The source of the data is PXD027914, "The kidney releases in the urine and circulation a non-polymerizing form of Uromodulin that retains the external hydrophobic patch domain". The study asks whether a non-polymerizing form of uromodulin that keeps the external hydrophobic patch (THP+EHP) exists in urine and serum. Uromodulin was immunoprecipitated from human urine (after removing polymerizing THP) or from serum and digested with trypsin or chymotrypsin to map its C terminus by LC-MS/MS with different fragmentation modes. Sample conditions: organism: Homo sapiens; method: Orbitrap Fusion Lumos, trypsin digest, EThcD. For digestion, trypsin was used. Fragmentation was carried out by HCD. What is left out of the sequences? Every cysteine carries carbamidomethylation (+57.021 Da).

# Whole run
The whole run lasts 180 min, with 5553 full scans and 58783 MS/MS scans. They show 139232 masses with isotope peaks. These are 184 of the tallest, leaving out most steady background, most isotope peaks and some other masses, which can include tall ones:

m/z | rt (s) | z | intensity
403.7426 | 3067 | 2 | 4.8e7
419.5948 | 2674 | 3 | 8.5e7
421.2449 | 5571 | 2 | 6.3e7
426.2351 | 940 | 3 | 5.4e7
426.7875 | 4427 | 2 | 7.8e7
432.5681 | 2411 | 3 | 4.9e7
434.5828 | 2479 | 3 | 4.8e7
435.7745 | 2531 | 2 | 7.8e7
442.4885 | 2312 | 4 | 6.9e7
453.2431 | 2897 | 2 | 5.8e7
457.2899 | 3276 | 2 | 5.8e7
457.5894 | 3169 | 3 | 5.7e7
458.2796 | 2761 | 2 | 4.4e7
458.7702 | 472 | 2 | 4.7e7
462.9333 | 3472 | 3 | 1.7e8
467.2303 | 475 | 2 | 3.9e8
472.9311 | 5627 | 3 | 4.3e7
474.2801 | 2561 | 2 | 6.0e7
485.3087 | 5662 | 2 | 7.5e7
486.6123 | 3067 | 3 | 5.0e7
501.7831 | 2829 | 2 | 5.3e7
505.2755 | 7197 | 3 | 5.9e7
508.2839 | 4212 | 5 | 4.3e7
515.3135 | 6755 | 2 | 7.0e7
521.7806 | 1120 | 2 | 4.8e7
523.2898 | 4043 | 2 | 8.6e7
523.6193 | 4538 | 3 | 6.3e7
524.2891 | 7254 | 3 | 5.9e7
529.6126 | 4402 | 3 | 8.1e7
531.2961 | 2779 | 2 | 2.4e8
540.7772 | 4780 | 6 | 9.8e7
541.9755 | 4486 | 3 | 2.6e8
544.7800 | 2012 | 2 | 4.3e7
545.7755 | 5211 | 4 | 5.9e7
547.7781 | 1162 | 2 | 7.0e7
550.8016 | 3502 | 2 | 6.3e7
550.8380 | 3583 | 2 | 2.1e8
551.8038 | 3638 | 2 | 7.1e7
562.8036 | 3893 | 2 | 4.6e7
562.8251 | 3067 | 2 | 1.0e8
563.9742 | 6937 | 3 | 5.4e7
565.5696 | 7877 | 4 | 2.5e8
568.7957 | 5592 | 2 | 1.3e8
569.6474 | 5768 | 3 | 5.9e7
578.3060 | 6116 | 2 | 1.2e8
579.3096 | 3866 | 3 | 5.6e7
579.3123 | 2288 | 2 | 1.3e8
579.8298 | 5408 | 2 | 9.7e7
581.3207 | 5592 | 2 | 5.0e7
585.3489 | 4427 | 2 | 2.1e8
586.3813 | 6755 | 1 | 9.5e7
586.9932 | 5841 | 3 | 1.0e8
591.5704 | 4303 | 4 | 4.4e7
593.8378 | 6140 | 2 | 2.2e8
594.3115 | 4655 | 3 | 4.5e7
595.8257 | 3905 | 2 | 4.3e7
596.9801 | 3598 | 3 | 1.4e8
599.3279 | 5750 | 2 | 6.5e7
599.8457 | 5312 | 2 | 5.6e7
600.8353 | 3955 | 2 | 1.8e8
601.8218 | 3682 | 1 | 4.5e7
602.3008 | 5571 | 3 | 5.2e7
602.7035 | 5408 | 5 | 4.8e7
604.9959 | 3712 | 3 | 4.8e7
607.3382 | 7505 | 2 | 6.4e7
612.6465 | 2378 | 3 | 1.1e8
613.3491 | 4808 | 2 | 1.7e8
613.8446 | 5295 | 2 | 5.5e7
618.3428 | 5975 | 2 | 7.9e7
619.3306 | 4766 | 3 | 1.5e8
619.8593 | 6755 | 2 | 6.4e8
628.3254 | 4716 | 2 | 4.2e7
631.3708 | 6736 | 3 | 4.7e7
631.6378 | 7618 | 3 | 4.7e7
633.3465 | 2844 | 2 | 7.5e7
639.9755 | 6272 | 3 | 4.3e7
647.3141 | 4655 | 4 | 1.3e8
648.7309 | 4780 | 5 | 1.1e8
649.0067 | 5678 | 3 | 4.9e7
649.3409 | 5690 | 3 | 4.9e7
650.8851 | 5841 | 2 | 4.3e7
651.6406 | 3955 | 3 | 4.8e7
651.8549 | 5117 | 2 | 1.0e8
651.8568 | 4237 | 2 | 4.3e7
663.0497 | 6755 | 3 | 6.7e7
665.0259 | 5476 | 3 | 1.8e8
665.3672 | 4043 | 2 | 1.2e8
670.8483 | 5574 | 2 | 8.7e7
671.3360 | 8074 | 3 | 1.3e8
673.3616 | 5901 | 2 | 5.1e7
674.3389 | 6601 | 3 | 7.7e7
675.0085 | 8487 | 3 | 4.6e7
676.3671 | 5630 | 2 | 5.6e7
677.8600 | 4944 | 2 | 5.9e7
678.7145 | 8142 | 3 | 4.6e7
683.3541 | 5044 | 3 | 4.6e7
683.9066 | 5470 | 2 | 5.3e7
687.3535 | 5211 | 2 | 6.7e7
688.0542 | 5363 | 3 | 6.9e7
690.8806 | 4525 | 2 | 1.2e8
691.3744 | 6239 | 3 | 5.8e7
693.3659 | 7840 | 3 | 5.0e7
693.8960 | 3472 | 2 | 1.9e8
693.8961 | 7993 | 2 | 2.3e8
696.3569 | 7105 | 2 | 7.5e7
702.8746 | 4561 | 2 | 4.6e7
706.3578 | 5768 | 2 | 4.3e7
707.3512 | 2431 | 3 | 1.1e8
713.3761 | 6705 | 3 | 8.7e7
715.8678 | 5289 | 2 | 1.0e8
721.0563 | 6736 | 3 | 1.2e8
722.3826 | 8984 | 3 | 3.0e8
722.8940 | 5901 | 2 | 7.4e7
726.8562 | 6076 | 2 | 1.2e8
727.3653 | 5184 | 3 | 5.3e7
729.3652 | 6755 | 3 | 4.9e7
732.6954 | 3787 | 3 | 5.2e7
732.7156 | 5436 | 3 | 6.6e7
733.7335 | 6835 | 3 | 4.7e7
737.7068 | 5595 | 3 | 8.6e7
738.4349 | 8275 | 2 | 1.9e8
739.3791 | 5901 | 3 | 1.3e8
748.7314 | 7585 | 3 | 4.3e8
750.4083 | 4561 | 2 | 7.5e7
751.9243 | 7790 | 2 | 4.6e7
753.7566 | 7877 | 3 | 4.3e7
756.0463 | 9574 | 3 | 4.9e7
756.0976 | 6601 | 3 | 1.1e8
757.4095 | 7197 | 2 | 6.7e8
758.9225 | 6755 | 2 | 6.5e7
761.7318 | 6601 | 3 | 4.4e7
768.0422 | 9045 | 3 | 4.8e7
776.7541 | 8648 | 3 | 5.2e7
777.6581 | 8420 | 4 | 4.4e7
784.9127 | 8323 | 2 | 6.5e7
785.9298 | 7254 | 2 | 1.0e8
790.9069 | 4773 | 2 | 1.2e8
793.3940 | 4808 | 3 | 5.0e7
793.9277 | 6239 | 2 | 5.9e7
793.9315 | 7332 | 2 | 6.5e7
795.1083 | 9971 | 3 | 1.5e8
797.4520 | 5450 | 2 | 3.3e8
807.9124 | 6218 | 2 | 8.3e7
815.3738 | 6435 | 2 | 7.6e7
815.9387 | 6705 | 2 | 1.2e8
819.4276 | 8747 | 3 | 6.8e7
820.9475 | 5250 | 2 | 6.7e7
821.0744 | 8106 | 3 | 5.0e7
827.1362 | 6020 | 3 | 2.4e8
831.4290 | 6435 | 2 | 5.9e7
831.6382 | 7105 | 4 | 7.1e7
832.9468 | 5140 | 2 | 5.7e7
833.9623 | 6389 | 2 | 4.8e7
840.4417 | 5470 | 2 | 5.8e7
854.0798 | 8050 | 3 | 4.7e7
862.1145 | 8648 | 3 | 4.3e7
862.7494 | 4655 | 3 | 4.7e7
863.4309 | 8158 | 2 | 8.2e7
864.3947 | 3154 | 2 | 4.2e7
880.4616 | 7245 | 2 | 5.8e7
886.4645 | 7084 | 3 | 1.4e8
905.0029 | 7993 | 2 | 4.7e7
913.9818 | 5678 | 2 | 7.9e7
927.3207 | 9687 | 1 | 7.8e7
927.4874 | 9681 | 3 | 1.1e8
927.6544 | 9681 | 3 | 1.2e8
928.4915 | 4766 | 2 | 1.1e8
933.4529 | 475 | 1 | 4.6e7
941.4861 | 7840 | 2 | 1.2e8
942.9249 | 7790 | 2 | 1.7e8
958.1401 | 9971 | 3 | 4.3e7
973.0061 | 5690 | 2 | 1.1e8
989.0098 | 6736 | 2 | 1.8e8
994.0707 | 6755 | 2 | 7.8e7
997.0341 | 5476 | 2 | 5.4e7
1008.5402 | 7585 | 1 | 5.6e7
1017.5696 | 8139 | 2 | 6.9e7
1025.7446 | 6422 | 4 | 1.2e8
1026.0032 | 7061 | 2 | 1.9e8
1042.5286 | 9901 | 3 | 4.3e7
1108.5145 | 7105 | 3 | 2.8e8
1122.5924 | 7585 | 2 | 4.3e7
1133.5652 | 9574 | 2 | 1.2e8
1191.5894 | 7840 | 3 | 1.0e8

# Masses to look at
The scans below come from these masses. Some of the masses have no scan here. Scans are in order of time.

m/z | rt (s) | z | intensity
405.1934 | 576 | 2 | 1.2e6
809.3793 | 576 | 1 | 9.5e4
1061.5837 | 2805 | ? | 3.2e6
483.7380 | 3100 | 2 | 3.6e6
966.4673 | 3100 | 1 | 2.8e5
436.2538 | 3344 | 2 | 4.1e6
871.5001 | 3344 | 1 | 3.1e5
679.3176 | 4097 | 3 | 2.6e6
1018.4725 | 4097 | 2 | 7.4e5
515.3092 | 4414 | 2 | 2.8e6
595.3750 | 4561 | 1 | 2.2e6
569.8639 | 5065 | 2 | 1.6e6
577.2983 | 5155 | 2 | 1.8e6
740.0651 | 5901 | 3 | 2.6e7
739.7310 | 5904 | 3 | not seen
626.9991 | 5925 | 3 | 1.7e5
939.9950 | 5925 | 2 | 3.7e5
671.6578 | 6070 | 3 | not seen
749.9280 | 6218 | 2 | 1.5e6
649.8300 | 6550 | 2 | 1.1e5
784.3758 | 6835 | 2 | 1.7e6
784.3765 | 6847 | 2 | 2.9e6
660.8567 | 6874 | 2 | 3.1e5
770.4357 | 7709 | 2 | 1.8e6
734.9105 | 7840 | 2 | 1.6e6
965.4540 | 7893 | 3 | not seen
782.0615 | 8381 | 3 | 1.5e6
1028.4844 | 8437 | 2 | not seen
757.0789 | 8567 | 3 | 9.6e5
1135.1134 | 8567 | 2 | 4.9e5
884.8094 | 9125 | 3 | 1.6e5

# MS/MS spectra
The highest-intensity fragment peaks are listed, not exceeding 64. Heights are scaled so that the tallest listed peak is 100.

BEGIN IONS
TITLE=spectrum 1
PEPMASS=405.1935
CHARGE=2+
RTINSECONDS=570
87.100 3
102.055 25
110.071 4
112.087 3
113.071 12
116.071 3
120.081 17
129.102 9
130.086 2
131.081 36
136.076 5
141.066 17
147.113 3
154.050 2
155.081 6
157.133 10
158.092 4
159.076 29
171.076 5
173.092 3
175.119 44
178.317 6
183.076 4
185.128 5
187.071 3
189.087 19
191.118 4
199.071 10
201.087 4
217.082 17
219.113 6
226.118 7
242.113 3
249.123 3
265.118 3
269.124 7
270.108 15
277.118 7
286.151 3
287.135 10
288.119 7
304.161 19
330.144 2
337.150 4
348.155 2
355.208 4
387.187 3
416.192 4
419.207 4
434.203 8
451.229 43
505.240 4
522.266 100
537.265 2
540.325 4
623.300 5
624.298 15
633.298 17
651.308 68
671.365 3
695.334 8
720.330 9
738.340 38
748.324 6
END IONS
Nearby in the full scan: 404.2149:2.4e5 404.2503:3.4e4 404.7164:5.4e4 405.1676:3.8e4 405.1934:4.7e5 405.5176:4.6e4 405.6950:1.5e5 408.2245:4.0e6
Sequence: ASEAFER - near certain, 99%
Ions assigned: y1 175.12, y2 304.16, y3 451.23, y4 522.27, y5 651.31, y6 738.34, b2 159.08, b3 288.12, y1-NH3 158.09, y2-H2O 286.15, y2-NH3 287.14, y3-NH3 434.20, y4-NH3 505.24, y5-H2O 633.30, y6-H2O 720.33, b2-H2O 141.07, b3-H2O 270.11, a2 131.08, internal-EA-CO 173.09, internal-EA-H2O 183.08, internal-SE-CO 189.09, internal-AF-CO 191.12, internal-SE-H2O 199.07, internal-EA 201.09, internal-SE 217.08, internal-AF 219.11, internal-FE-CO 249.12, internal-FE 277.12, internal-EAF-H2O 330.14, internal-EAF 348.16, imm E 102.06, imm R-NH3 112.09, imm F 120.08

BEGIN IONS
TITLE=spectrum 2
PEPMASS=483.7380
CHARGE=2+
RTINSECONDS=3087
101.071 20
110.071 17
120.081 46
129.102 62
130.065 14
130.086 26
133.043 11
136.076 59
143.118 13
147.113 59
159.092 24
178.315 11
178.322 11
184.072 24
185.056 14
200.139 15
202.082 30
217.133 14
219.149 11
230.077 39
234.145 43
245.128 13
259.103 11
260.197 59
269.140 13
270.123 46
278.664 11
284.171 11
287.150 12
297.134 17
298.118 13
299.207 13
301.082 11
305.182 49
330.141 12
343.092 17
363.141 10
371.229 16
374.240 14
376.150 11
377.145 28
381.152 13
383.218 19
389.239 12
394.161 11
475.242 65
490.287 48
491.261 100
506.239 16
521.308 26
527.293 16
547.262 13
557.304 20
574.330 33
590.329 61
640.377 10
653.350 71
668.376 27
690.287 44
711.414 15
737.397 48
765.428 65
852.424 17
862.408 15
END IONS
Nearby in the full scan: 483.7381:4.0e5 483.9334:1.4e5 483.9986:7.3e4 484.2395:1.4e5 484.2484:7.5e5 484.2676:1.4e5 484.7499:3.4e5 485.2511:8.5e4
Sequence: NDFVWASK - near certain, 99%
Ions assigned: y1 147.11, y2 234.15, y3 305.18, y4 491.26, y5 590.33, y6 737.40, y7 852.42, b2 230.08, b3 377.15, y1-H2O 129.10, y1-NH3 130.09, a2 202.08, imm F 120.08, imm W 159.09
Further peaks fit a co-eluting peptide: KVASNGQPFFNLK, charge 3, m/z 483.93; its peaks: y2 260.20, b3 299.21, y3 374.24, y4 521.31, b6 557.30, y5 668.38, y6 765.43

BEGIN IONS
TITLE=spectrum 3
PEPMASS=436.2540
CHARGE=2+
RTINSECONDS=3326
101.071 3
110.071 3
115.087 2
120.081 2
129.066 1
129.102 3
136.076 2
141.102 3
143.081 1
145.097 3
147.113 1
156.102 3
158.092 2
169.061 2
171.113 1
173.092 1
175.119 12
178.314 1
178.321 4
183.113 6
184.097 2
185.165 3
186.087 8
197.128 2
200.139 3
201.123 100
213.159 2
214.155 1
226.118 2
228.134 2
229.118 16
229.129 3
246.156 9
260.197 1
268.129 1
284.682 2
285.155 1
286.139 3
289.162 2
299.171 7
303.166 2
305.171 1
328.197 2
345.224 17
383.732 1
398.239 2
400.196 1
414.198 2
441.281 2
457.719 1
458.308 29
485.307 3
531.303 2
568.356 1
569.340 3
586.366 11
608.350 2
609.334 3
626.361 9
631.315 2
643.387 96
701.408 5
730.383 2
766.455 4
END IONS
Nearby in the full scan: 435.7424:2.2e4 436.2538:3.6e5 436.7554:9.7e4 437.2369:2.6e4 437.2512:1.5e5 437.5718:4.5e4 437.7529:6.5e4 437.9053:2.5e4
Sequence: DLGQLVAR - near certain, 99%
Ions assigned: y1 175.12, y2 246.16, y3 345.22, y4 458.31, y5 586.37, y6 643.39, b2 229.12, b3 286.14, b4 414.20, y1-NH3 158.09, y2-NH3 229.13, y3-NH3 328.20, y4-NH3 441.28, y5-NH3 569.34, b3-H2O 268.13, a2 201.12, internal-LG 171.11, internal-LV-CO 185.17, internal-GQ 186.09, internal-LV 213.16, internal-LGQ 299.17, internal-GQLV 398.24, imm Q 101.07

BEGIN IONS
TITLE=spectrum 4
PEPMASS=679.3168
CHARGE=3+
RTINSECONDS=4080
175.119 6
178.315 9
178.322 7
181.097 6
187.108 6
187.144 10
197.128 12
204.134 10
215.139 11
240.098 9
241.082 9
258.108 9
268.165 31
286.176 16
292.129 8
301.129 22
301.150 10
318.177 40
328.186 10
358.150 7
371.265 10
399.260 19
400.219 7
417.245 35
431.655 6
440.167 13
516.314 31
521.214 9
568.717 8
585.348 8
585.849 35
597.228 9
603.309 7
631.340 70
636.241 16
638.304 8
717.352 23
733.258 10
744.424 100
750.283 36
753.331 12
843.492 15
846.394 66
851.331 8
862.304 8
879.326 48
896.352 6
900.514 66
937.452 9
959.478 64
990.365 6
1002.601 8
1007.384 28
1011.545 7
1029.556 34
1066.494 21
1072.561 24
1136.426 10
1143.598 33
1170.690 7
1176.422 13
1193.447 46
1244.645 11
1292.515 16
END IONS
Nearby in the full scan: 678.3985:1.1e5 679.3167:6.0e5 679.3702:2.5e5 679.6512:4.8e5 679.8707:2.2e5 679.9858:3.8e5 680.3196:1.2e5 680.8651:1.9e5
Sequence: YHGYDNEQEGVLDVVNGK - near certain, 99%
Ions assigned: y2 204.13, y3 318.18, y4 417.25, y5 516.31, y6 631.34, y7 744.42, y8 843.49, y9 900.51, y10 1029.56, b2 301.13, b3 358.15, b4 521.21, b5 636.24, b6 750.28, b7 879.33, b7++ 440.17, b8 1007.38, b9 1136.43, b9++ 568.72, b10 1193.45, b10++ 597.23, b11 1292.52, y2-NH3 187.11, y3-NH3 301.15, y4-NH3 400.22, y10-H2O 1011.55, b6-NH3 733.26, b7-NH3 862.30, b7-NH3++ 431.66, b8-NH3 990.37, b10-NH3 1176.42, a7 851.33, internal-EQ-H2O 240.10, internal-EQ 258.11, internal-VLD 328.19
Further peaks fit a co-eluting peptide: ITALIENGELER, charge 2, m/z 679.37; its peaks: y1 175.12, b2 215.14, b3 286.18, b4 399.26, y5 603.31, y6 717.35, y7 846.39, y8 959.48, y9 1072.56, y10 1143.60, y11 1244.65

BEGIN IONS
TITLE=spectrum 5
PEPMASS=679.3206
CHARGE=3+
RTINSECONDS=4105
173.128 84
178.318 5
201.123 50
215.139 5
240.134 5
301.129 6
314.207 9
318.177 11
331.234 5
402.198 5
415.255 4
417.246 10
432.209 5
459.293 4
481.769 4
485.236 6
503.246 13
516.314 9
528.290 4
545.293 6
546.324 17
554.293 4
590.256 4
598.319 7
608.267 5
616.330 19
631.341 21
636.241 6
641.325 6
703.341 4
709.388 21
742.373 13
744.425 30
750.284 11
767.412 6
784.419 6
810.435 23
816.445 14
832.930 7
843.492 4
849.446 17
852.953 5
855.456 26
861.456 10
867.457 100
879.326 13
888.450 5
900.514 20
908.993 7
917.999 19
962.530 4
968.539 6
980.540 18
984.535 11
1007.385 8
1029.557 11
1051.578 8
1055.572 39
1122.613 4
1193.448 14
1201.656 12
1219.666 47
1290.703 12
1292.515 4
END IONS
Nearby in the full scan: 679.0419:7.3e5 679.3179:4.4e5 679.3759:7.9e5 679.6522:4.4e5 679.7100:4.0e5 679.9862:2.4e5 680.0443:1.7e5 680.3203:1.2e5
Same precursor as scan 4 and at about the same time. Recurring here: that scan's y3, y4, y5, y6, y7, y8, y9 and y10.
Sequence: YHGYDNEQEGVLDVVNGK - near certain, 99%
Ions assigned: y3 318.18, y4 417.25, y5 516.31, y6 631.34, y7 744.43, y8 843.49, y9 900.51, y10 1029.56, b2 301.13, b5 636.24, b6 750.28, b7 879.33, b8 1007.39, b10 1193.45, b11 1292.52
Further peaks fit a co-eluting peptide: TVITSDKAPAAIGTYSQAIK, charge 3, m/z 679.04; its peaks: b2 201.12, b3 314.21, y3 331.23, b4 415.26, y4 459.29, y5 546.32, y6 709.39, y7 810.44, b8 816.45, y8 867.46, y9 980.54, b10 984.54, y10 1051.58, b11 1055.57, y11 1122.61, y12 1219.67, y13 1290.70

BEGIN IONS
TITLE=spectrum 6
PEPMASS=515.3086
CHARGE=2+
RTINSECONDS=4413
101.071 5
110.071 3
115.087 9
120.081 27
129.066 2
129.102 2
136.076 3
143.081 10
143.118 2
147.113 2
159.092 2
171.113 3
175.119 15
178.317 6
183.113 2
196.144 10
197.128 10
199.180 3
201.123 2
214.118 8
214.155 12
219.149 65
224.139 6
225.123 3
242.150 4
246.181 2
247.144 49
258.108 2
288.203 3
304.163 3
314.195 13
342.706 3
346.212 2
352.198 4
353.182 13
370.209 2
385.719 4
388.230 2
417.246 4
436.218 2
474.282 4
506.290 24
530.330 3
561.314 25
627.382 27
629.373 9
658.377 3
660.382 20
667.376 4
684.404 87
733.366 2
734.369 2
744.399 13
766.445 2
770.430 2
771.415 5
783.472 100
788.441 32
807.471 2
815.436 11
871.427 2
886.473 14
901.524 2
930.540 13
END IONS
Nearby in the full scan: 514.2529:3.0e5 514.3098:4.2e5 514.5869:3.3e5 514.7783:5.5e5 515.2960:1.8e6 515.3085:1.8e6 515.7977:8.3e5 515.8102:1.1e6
Sequence: VFVGPLIER - very likely, 95%
Ions assigned: y1 175.12, y2 304.16, y3 417.25, y4 530.33, y5 627.38, y5++ 314.20, y6 684.40, y6++ 342.71, y7 783.47, y8 930.54, b2 247.14, b3 346.21, y6-NH3 667.38, y7-NH3 766.45, a2 219.15, imm F 120.08

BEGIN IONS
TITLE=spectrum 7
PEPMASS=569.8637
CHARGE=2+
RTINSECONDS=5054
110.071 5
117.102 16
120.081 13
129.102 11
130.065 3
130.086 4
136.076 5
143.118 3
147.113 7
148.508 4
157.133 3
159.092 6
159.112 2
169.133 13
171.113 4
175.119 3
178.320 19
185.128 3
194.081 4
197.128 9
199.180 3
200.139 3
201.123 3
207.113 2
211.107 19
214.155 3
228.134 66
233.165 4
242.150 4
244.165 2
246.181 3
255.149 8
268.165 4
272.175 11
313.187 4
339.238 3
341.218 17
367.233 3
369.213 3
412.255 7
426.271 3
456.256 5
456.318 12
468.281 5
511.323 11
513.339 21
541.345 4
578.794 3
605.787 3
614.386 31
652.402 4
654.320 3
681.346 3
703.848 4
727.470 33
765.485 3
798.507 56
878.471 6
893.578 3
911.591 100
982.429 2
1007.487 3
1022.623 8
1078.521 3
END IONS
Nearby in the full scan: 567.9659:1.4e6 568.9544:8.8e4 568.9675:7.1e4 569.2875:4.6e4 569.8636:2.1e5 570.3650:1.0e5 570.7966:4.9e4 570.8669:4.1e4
Sequence: VQLALTGPLVK - near certain, 99%
Ions assigned: y1 147.11, y2 246.18, y4 456.32, y5 513.34, y6 614.39, y7 727.47, y8 798.51, y9 911.59, b2 228.13, b3 341.22, b4 412.26, y1-H2O 129.10, y1-NH3 130.09, y9-H2O 893.58, y10-NH3 1022.62, y10-H2O++ 511.32, b2-NH3 211.11, a2 200.14, internal-LA-CO 157.13, internal-LA 185.13, internal-QL-CO 214.16, internal-QL 242.15, internal-GPL 268.17, internal-QLA 313.19, internal-GPLV 367.23, internal-LTGP 369.21, internal-QLAL 426.27

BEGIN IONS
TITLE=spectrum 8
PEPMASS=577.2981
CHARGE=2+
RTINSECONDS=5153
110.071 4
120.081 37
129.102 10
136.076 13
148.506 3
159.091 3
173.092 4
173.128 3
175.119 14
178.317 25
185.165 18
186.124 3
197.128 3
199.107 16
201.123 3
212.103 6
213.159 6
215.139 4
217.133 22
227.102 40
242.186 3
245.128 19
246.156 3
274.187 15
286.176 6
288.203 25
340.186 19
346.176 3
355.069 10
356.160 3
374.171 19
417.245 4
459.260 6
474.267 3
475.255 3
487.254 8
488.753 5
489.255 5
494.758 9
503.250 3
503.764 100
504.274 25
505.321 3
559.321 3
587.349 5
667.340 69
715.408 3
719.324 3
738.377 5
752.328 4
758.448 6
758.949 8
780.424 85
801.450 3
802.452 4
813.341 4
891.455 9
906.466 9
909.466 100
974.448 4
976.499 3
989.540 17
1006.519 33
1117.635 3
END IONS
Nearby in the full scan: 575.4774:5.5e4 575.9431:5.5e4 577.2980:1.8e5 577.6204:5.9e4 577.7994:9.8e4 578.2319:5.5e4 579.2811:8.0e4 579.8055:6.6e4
Sequence: FPELYSELR - near certain, 99%
Ions assigned: y1 175.12, y2 288.20, y3 417.25, y4 504.27, y5 667.34, y6 780.42, y7 909.47, y8 1006.52, y8++ 503.76, b2 245.13, b3 374.17, b4 487.25, y7-H2O 891.46, y8-H2O++ 494.76, b3-H2O 356.16, a2 217.13, a3 346.18, a4 459.26, internal-PE-CO 199.11, internal-PE 227.10, internal-PEL 340.19, internal-PELY 503.25, internal-PELYSE 719.32, imm F 120.08, imm Y 136.08

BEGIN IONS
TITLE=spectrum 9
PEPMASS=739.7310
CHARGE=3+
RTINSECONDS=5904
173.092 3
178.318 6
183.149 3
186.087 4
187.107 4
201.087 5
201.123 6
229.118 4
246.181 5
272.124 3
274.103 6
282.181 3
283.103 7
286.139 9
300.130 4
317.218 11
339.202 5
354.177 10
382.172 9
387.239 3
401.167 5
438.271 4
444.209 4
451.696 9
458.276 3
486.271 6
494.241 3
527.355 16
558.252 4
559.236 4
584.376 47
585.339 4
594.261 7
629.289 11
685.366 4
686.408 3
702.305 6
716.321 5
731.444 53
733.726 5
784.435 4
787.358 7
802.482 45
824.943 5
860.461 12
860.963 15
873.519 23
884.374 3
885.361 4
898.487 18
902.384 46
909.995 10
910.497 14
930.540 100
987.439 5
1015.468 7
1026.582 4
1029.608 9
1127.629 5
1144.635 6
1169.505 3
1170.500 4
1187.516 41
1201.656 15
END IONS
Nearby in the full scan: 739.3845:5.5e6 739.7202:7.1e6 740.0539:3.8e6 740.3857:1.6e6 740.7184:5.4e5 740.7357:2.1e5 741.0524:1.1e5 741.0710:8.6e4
Sequence: QGNVVASFSSLTKPDSPELIK - very likely, 90%
Ions assigned: y6 686.41, y8 898.49, y9 1026.58, y10 1127.63, y15++ 824.94, y16++ 860.46, y17++ 910.00, b2 186.09, b3 300.13, b3-NH3 283.10, b4-NH3 382.17, precursor-H2O+++ 733.73, y16++ iso1 860.96, y17++ iso1 910.50
Further peaks fit a co-eluting peptide: AEKDNASADIGDVGAAFGPIAVK, charge 3, m/z 739.38; its peaks: b2 201.09, y2 246.18, y3 317.22, b4 444.21, y5 527.36, b5 558.25, y6 584.38, b6 629.29, b7 716.32, y7 731.44, b8 787.36, y8 802.48, y9 873.52, b9 902.38, y10 930.54, b10 1015.47, y11 1029.61, y12 1144.64, b12 1187.52, y13 1201.66

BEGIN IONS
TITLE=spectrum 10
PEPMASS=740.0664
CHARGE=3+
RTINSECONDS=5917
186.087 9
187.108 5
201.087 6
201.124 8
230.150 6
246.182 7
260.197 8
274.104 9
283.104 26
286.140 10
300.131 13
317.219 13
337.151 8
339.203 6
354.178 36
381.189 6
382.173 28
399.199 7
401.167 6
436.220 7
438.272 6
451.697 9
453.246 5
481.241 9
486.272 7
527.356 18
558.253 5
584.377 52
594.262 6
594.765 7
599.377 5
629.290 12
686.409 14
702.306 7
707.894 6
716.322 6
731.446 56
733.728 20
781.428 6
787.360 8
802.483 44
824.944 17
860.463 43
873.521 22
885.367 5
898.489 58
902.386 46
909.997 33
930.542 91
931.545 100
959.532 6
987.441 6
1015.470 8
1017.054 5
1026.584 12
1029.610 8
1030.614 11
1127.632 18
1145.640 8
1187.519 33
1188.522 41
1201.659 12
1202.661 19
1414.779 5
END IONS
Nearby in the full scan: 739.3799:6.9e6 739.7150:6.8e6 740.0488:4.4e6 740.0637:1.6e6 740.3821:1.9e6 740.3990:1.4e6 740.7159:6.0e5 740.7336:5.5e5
Sequence: QGNVVASFSSLTKPDSPELIK selected as M+1 - near certain, 99%
Ions assigned: y2 260.20, y5 599.38, y6 686.41, y8 898.49, y9 1026.58, y10 1127.63, y13 1414.78, y13++ 707.89, y14++ 781.43, y15++ 824.94, y16++ 860.46, y17++ 910.00, y18++ 959.53, b2 186.09, b3 300.13, b4 399.20, b3-NH3 283.10, b4-H2O 381.19, b4-NH3 382.17, b5-NH3 481.24, precursor-H2O+++ 733.73

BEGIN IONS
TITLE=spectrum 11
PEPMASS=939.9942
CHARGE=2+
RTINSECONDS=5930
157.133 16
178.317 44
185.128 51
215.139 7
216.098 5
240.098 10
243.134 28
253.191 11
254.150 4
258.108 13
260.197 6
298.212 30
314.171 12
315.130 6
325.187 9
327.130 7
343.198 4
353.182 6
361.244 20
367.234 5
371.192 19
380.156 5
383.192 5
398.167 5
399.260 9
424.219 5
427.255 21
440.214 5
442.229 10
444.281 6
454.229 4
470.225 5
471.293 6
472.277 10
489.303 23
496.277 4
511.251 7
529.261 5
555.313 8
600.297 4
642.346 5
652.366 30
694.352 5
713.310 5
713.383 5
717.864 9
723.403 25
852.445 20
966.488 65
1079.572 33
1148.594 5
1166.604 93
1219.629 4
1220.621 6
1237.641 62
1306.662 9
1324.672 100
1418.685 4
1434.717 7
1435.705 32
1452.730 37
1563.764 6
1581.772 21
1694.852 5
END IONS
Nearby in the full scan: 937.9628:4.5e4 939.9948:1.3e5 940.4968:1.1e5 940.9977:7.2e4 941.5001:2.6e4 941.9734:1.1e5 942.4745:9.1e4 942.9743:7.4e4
Sequence: LALEQSASLNEAYQTLK - near certain, 99%
Ions assigned: y2 260.20, y3 361.24, y4 489.30, y5 652.37, y6 723.40, y7 852.45, y8 966.49, y9 1079.57, y10 1166.60, y11 1237.64, y12 1324.67, y13 1452.73, y14 1581.77, y15 1694.85, b2 185.13, b3 298.21, b4 427.26, b5 555.31, b6 642.35, b7 713.38, y4-H2O 471.29, y4-NH3 472.28, y10-H2O 1148.59, y11-H2O 1219.63, y11-NH3 1220.62, y12-H2O 1306.66, y13-H2O 1434.72, y13-NH3 1435.71, y13-H2O++ 717.86, y14-H2O 1563.76, a2 157.13, a4 399.26, internal-TL 215.14, internal-QS 216.10, internal-EQ-H2O 240.10, internal-LE 243.13, internal-EQ 258.11, internal-ALE 314.17, internal-NEA 315.13, internal-QTL-H2O 325.19, internal-QTL 343.20, internal-LEQ-H2O 353.18, internal-LEQ 371.19, internal-ALEQ 442.23

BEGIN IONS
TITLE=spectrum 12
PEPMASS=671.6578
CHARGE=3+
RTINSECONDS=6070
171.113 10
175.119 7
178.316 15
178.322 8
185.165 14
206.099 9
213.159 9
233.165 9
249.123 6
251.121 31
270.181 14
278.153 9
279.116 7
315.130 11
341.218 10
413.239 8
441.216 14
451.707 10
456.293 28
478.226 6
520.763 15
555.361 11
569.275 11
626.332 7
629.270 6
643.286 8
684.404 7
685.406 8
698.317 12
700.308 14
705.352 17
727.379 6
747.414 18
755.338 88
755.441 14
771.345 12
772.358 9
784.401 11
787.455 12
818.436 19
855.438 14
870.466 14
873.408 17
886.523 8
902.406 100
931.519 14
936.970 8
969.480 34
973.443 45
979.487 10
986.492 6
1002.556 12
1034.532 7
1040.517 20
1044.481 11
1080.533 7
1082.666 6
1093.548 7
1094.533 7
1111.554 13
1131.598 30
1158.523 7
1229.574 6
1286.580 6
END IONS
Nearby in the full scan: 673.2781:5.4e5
Sequence: IGVAGPMTGANAAFGEQYMK - near certain, 99%
Ions assigned: y2 278.15, y3 441.22, y4 569.28, y5 698.32, y6 755.34, y7 902.41, y7++ 451.71, y8 973.44, y9 1044.48, y10 1158.52, y12 1286.58, b2 171.11, b3 270.18, b4 341.22, b7 626.33, b8 727.38, b9 784.40, b10 855.44, b11 969.48, b12 1040.52, b13 1111.55, b13-H2O 1093.55, b13-NH3 1094.53, internal-GEQ 315.13
Further peaks fit a co-eluting peptide: MFESAEIGHAIDKDTYDAEVPALR, charge 4, m/z 670.33; its peaks: y1 175.12, b2 279.12, y4 456.29, y5 555.36, y6 684.40, y7 755.44, y8 870.47

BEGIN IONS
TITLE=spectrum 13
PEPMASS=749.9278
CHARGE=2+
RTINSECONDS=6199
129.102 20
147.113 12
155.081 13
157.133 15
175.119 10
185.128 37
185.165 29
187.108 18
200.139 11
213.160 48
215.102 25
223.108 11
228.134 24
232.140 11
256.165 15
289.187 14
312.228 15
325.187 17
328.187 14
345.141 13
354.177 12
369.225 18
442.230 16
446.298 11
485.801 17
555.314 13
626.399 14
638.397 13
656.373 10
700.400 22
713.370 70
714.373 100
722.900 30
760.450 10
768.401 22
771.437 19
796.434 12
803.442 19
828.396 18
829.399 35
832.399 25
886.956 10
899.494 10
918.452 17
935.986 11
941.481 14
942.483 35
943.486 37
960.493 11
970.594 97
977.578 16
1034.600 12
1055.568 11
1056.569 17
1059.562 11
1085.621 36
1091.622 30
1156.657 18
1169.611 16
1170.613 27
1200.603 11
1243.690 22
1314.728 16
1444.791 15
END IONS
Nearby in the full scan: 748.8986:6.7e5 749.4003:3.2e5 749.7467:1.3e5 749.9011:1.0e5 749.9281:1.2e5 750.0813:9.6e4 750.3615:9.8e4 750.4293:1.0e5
Sequence: LAASADPLNTVLSVK - near certain, 99%
Ions assigned: y1 147.11, y4 446.30, y7 760.45, y9 970.59, y9++ 485.80, y10 1085.62, y11 1156.66, y12 1243.69, y13 1314.73, b2 185.13, b3 256.17, y1-H2O 129.10, b4-H2O 325.19, a2 157.13, internal-ASAD 345.14

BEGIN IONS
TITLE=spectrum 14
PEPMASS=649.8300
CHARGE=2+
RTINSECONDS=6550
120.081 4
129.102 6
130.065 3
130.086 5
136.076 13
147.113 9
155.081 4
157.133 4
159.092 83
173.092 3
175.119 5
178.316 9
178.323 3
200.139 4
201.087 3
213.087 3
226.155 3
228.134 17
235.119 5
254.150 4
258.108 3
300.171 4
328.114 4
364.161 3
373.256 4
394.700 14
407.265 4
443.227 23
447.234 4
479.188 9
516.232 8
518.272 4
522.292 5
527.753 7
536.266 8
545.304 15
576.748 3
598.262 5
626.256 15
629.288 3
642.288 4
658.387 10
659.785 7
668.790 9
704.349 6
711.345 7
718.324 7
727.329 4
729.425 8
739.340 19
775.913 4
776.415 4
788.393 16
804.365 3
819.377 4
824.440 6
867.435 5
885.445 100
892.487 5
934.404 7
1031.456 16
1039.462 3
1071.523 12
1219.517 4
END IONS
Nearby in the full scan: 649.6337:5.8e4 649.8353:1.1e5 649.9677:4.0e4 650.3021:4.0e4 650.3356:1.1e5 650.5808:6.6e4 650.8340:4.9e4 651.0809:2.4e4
Sequence: (+43.01)-ALWPHEDFIK - likely, 80%; other - long shot, 20%
Ions assigned: y1 147.11, y3 407.27, y4 522.29, y6 788.39, y6++ 394.70, y7 885.45, y7++ 443.23, y8 1071.52, y8++ 536.27, b2 228.13, b8 1039.46, y1-H2O 129.10, y1-NH3 130.09, y7-H2O 867.44, y8-NH3++ 527.75, a2 200.14, internal-PH 235.12, internal-LW 300.17, internal-PHE 364.16, internal-PHED 479.19, internal-PHEDF 626.26, internal-PHEDFI 739.34, imm F 120.08, imm W 159.09

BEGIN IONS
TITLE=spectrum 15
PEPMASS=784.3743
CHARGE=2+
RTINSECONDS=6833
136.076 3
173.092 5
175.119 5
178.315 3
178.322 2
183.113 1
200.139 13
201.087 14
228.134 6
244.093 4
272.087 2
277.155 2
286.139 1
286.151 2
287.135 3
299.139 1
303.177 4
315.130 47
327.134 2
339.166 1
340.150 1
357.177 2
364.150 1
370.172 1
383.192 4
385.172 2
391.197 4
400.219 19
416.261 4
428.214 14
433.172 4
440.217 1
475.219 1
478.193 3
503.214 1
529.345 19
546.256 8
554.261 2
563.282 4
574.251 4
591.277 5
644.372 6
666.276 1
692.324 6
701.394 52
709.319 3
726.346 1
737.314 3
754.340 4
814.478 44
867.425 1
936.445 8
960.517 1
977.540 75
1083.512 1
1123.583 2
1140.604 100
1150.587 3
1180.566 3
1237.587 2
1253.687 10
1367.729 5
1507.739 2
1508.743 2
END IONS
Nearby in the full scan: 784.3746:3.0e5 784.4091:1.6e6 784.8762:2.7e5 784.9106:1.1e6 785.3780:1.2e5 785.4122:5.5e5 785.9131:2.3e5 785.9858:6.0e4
Sequence: AGTTGPFPFPFDEGK - very likely, 90%
Ions assigned: y6 692.32, y8 936.45, y9 1083.51, y10 1180.57, y11 1237.59, b5-H2O 370.17
Further peaks fit a co-eluting peptide: AENIYYIGDLIQR, charge 2, m/z 784.41; its peaks: y1 175.12, b2 201.09, y2 303.18, b3 315.13, y3 416.26, b4 428.21, y4 529.35, b5 591.28, y5 644.37, y6 701.39, b6 754.34, y7 814.48, b7 867.43, y8 977.54, y9 1140.60, y10 1253.69, y11 1367.73

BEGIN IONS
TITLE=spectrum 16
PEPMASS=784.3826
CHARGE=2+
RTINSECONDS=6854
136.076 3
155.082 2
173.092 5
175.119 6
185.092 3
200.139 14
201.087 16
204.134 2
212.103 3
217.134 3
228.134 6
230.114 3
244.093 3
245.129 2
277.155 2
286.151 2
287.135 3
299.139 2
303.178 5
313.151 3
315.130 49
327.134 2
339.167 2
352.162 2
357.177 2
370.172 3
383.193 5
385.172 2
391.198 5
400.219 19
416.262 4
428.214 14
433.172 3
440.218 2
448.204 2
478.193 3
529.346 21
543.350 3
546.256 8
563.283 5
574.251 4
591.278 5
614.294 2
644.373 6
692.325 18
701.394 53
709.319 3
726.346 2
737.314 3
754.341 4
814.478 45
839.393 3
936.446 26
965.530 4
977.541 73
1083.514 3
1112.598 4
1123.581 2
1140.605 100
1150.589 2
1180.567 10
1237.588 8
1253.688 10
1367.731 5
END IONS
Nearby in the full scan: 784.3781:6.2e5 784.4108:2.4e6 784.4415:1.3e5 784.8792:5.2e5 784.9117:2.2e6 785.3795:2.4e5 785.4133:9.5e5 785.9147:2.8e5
The same precursor as scan 15 and at about the same time. Shared peaks include scan 15's y6, y8, y9, y10 and y11.
Sequence: AGTTGPFPFPFDEGK - very likely, 90%
Ions assigned: y2 204.13, y4 448.20, y6 692.33, y7 839.39, y8 936.45, y9 1083.51, y10 1180.57, y11 1237.59, b3 230.11, b3-H2O 212.10, b4-H2O 313.15, b5-H2O 370.17, b7-H2O 614.29

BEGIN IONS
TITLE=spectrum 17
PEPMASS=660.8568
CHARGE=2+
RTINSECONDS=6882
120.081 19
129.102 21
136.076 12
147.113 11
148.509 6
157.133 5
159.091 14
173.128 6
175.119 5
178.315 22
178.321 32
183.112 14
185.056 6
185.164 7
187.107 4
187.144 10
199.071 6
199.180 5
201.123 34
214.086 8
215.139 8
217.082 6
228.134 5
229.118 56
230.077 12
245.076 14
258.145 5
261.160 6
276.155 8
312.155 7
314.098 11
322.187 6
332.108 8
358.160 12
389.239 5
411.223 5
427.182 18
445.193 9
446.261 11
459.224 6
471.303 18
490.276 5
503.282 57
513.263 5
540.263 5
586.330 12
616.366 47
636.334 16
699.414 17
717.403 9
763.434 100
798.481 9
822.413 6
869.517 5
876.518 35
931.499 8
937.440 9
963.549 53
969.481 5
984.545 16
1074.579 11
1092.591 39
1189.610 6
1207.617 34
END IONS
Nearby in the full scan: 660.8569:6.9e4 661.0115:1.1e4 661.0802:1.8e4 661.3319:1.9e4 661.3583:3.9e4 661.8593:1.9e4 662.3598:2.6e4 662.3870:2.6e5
Sequence: LDESLFLGGLEK - near certain, 99%
Ions assigned: y1 147.11, y2 276.16, y3 389.24, y4 446.26, y5 503.28, y6 616.37, y7 763.43, y8 876.52, y9 963.55, y10 1092.59, y11 1207.62, b2 229.12, b3 358.16, b4 445.19, y1-H2O 129.10, y2-H2O 258.15, y10-H2O 1074.58, y11-H2O 1189.61, b4-H2O 427.18, b5-H2O 540.26, a2 201.12, internal-ES-H2O 199.07, internal-ES 217.08, internal-LGG 228.13, internal-DE 245.08, internal-LF 261.16, internal-DES-H2O 314.10, internal-DES 332.11, imm F 120.08

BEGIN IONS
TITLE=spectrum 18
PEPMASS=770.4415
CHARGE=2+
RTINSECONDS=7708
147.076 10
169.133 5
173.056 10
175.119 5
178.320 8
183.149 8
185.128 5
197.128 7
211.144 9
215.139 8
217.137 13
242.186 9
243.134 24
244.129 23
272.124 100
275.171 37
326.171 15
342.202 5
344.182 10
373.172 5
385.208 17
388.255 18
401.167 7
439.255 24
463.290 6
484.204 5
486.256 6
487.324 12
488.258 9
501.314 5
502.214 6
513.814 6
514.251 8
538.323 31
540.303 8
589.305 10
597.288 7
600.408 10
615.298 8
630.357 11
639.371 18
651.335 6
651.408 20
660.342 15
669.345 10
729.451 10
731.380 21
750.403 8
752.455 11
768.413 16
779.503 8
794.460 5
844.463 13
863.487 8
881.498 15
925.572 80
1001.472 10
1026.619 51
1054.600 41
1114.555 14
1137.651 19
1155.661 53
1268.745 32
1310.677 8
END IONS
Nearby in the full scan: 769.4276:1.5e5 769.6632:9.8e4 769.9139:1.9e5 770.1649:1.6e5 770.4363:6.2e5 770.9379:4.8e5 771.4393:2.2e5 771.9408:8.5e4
Sequence: DGVIETPVELVLKQ - toss-up, 45%; DGVIETPVELVIKQ - toss-up, 45%
Ions assigned, assuming the first: y1 147.08, y2 275.17, y3 388.26, y4 487.32, y5 600.41, y6 729.45, y8 925.57, y8++ 463.29, y9 1026.62, y9++ 513.81, y10 1155.66, y11 1268.75, b2 173.06, b3 272.12, b4 385.21, b5 514.25, b6 615.30, y10-H2O 1137.65, b6-H2O 597.29, a3 244.13, a5 486.26, internal-PV-CO 169.13, internal-PV 197.13, internal-IE-CO 215.14, internal-LK 242.19, internal-IE 243.13, internal-PVE 326.17, internal-VIE 342.20, internal-IET 344.18, internal-PVEL 439.26, internal-PVELV 538.32, internal-PVELVL 651.41

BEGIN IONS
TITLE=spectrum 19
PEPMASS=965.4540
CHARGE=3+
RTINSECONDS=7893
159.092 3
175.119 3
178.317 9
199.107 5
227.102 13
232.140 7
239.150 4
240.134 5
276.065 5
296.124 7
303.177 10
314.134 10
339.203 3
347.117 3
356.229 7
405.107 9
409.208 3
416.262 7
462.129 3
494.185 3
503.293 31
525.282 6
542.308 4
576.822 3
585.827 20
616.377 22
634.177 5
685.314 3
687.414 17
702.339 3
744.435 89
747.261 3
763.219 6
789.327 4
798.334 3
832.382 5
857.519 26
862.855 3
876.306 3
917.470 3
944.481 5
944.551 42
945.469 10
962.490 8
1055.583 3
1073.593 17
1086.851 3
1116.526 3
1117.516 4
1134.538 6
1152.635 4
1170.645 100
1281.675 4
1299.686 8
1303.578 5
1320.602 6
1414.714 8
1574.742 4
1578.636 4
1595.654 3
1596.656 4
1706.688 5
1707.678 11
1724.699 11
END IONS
Sequence: QKVWCFLGDGECDEPESLGAISLAGR - near certain, 99%
Ions assigned: y1 175.12, y2 232.14, y3 303.18, y4 416.26, y5 503.29, y6 616.38, y7 687.41, y8 744.44, y9 857.52, y10 944.55, y11 1073.59, y12 1170.65, y12++ 585.83, y13 1299.69, y14 1414.71, y15 1574.74, b3 356.23, b4 542.31, b5 702.34, b7 962.49, b9 1134.54, b11 1320.60, b13 1595.65, b13++ 798.33, b14 1724.70, b14++ 862.86, y11-H2O 1055.58, y12-H2O 1152.64, y12-H2O++ 576.82, y13-H2O 1281.68, b2-H2O 239.15, b2-NH3 240.13, b3-NH3 339.20, b4-NH3 525.28, b5-NH3 685.31, b6-NH3 832.38, b7-H2O 944.48, b7-NH3 945.47, b9-H2O 1116.53, b9-NH3 1117.52, b11-NH3 1303.58, b13-NH3 1578.64, b13-H2O++ 789.33, b14-H2O 1706.69, b14-NH3 1707.68, internal-EP-CO 199.11, internal-EP 227.10, internal-CD 276.07, internal-PES-H2O 296.12, internal-PES 314.13, internal-WC 347.12, internal-ECD 405.11, internal-DGEC 462.13, internal-WCF 494.19, imm W 159.09, b13 iso1 1596.66

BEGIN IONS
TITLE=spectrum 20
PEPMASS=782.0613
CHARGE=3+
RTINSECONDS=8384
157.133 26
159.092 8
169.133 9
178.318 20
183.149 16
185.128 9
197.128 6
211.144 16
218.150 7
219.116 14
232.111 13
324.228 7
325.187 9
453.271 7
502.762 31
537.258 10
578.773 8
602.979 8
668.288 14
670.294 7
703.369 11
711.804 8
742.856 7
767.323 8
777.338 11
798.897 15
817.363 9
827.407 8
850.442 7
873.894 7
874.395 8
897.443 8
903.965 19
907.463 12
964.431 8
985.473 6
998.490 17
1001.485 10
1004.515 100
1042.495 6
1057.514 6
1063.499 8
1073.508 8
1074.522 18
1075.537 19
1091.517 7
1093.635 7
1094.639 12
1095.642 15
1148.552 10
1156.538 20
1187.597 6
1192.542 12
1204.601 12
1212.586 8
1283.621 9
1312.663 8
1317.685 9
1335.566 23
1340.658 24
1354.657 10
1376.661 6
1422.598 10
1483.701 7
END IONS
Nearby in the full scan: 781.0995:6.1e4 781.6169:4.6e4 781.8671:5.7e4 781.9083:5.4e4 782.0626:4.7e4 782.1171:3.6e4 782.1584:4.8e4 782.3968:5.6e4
Sequence: WDDAREVLGNLAPGFAQSLER - very likely, 90%
Ions assigned: y6 703.37, y7 850.44, y8 907.46, y9 1004.52, y9++ 502.76, b8 985.47, b9 1042.50, b10 1156.54, b10++ 578.77, b12 1340.66, a12 1312.66, imm W 159.09
Further peaks fit a co-eluting peptide: M(+15.99)VAGTTHLYTLLPIIEAADVTGHDAAEVAK, charge 4, m/z 781.66; its peaks: y2 218.15, b8 827.41, y9 897.44, y10 998.49, b10 1091.52, b11 1204.60, y12 1212.59, y13 1283.62, b12 1317.69, y14 1354.66, y15 1483.70

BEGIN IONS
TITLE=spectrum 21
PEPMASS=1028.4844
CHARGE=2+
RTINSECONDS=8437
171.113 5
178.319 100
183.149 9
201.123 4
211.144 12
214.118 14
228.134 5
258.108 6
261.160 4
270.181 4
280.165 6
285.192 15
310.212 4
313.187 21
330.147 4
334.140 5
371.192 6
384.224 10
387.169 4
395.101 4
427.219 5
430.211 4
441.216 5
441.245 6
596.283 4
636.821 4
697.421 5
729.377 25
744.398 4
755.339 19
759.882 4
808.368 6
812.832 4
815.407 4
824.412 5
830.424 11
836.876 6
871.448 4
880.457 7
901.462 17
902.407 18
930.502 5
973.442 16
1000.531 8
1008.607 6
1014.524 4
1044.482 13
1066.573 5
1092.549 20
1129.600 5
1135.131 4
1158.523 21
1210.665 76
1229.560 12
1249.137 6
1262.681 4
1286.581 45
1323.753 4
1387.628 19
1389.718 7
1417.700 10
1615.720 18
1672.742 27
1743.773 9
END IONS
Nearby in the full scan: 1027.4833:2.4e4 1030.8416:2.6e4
Relative to scan 12, this peptide measures about 43.00 Da heavier. Shared peaks include scan 12's y3, y6, y7, y8, y9, y10 and y12. Moved by the same mass: scan 12's b2 to 214.12, b3 to 313.19, b4 to 384.22.
Sequence: (+43.01)-IGVAGPMTGANAAFGEQYMK - likely, 80%; other - long shot, 20%
Ions assigned: y3 441.22, y6 755.34, y7 902.41, y8 973.44, y9 1044.48, y10 1158.52, y11 1229.56, y12 1286.58, y13 1387.63, y15 1615.72, y15++ 808.37, y16 1672.74, y16++ 836.88, y17 1743.77, b2 214.12, b3 313.19, b4 384.22, b5 441.25, a3 285.19, internal-GVA 228.13, internal-PMT 330.15, internal-FGE 334.14, internal-GPMT 387.17

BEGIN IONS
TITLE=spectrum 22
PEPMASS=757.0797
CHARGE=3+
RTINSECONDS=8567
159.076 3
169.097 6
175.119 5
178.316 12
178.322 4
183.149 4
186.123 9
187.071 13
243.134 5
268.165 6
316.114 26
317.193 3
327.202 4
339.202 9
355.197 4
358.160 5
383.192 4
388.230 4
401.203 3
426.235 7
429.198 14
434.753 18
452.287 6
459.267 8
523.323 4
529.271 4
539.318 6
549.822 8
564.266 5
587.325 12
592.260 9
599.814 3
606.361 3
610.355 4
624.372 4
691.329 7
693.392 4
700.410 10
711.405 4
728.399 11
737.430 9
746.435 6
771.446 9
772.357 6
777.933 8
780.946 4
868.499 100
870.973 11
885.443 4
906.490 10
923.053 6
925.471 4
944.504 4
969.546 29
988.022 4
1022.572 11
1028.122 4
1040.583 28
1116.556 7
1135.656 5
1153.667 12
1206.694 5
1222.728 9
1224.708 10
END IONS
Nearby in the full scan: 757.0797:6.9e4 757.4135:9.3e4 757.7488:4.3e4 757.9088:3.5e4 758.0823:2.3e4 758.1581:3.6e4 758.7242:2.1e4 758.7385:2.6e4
Sequence: ADELYVSPGLALATPALQAAAAR - near certain, 99%
Ions assigned: y1 175.12, y3 317.19, y4 388.23, y5 459.27, y6 587.33, y7 700.41, y8 771.45, y9 868.50, y9++ 434.75, y10 969.55, y11 1040.58, y12 1153.67, y13 1224.71, y16++ 746.44, b2 187.07, b3 316.11, b4 429.20, b5 592.26, b6 691.33, b11 1116.56, y11-H2O 1022.57, y12-H2O 1135.66, y13-H2O 1206.69, y16-H2O++ 737.43, y17-H2O++ 780.95, a2 159.08, a4 401.20, a5 564.27, internal-PA 169.10, internal-EL 243.13, internal-PGL 268.17, internal-PGLA 339.20, internal-SPGL 355.20, internal-DEL 358.16, internal-PGLAL 452.29, internal-PGLALA 523.32

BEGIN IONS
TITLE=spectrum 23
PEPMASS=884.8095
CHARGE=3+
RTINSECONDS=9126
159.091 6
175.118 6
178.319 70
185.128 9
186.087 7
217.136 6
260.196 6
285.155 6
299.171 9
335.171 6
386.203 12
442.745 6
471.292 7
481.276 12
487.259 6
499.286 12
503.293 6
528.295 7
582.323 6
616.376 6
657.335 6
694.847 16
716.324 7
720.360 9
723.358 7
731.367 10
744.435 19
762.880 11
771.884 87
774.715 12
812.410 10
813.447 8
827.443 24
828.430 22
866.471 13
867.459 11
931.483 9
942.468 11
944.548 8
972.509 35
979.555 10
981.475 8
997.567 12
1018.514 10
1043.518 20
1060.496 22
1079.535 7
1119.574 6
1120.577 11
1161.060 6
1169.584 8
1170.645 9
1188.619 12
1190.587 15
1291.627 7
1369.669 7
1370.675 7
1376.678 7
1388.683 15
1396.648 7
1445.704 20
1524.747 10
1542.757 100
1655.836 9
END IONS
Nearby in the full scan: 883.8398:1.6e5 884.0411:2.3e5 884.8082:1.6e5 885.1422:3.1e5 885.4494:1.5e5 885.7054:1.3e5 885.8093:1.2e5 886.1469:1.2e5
Sequence: LAGTGVTVNAILPGPTFTDGLEHMLK - near certain, 99%
Ions assigned: y2 260.20, y4 528.30, y5 657.34, y7 827.44, y8 942.47, y9 1043.52, y10 1190.59, y11 1291.63, y12 1388.68, y12++ 694.85, y13 1445.70, y13++ 723.36, y14 1542.76, y14++ 771.88, y15 1655.84, y15++ 828.43, b2 185.13, b6 499.29, b9 813.45, b11 997.57, y12-H2O 1370.68, y14-H2O 1524.75, y14-H2O++ 762.88, b6-H2O 481.28, b7-H2O 582.32, b10-H2O 866.47, b10-NH3 867.46, b11-H2O 979.56, a6 471.29, internal-NA 186.09, internal-VNA 285.16, internal-NAI 299.17, internal-TVNA 386.20

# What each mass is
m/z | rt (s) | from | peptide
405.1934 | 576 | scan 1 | ASEAFER
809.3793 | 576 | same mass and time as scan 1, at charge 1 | ASEAFER
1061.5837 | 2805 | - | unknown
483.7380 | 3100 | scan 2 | NDFVWASK
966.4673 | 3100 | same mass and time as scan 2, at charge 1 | NDFVWASK
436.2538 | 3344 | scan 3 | DLGQLVAR
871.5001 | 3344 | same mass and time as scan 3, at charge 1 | DLGQLVAR
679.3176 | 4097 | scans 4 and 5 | YHGYDNEQEGVLDVVNGK
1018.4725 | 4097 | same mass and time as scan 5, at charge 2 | YHGYDNEQEGVLDVVNGK
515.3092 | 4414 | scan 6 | VFVGPLIER
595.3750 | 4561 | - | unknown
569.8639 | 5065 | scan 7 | VQLALTGPLVK
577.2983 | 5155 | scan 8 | FPELYSELR
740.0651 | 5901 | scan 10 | QGNVVASFSSLTKPDSPELIK selected as M+1
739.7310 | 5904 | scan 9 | QGNVVASFSSLTKPDSPELIK
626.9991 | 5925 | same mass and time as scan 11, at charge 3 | LALEQSASLNEAYQTLK
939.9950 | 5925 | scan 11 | LALEQSASLNEAYQTLK
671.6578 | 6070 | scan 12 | IGVAGPMTGANAAFGEQYMK
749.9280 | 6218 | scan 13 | LAASADPLNTVLSVK
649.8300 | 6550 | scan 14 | (+43.01)-ALWPHEDFIK (uncertain)
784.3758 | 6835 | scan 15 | AGTTGPFPFPFDEGK
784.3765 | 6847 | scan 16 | AGTTGPFPFPFDEGK
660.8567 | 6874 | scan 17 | LDESLFLGGLEK
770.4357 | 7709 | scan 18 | DGVIETPVELVLKQ (I or L uncertain)
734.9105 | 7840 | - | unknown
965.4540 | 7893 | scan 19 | QKVWCFLGDGECDEPESLGAISLAGR
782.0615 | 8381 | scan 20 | WDDAREVLGNLAPGFAQSLER
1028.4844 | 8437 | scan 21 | (+43.01)-IGVAGPMTGANAAFGEQYMK (uncertain)
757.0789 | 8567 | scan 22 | ADELYVSPGLALATPALQAAAAR
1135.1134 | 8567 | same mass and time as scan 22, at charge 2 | ADELYVSPGLALATPALQAAAAR
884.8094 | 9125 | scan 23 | LAGTGVTVNAILPGPTFTDGLEHMLK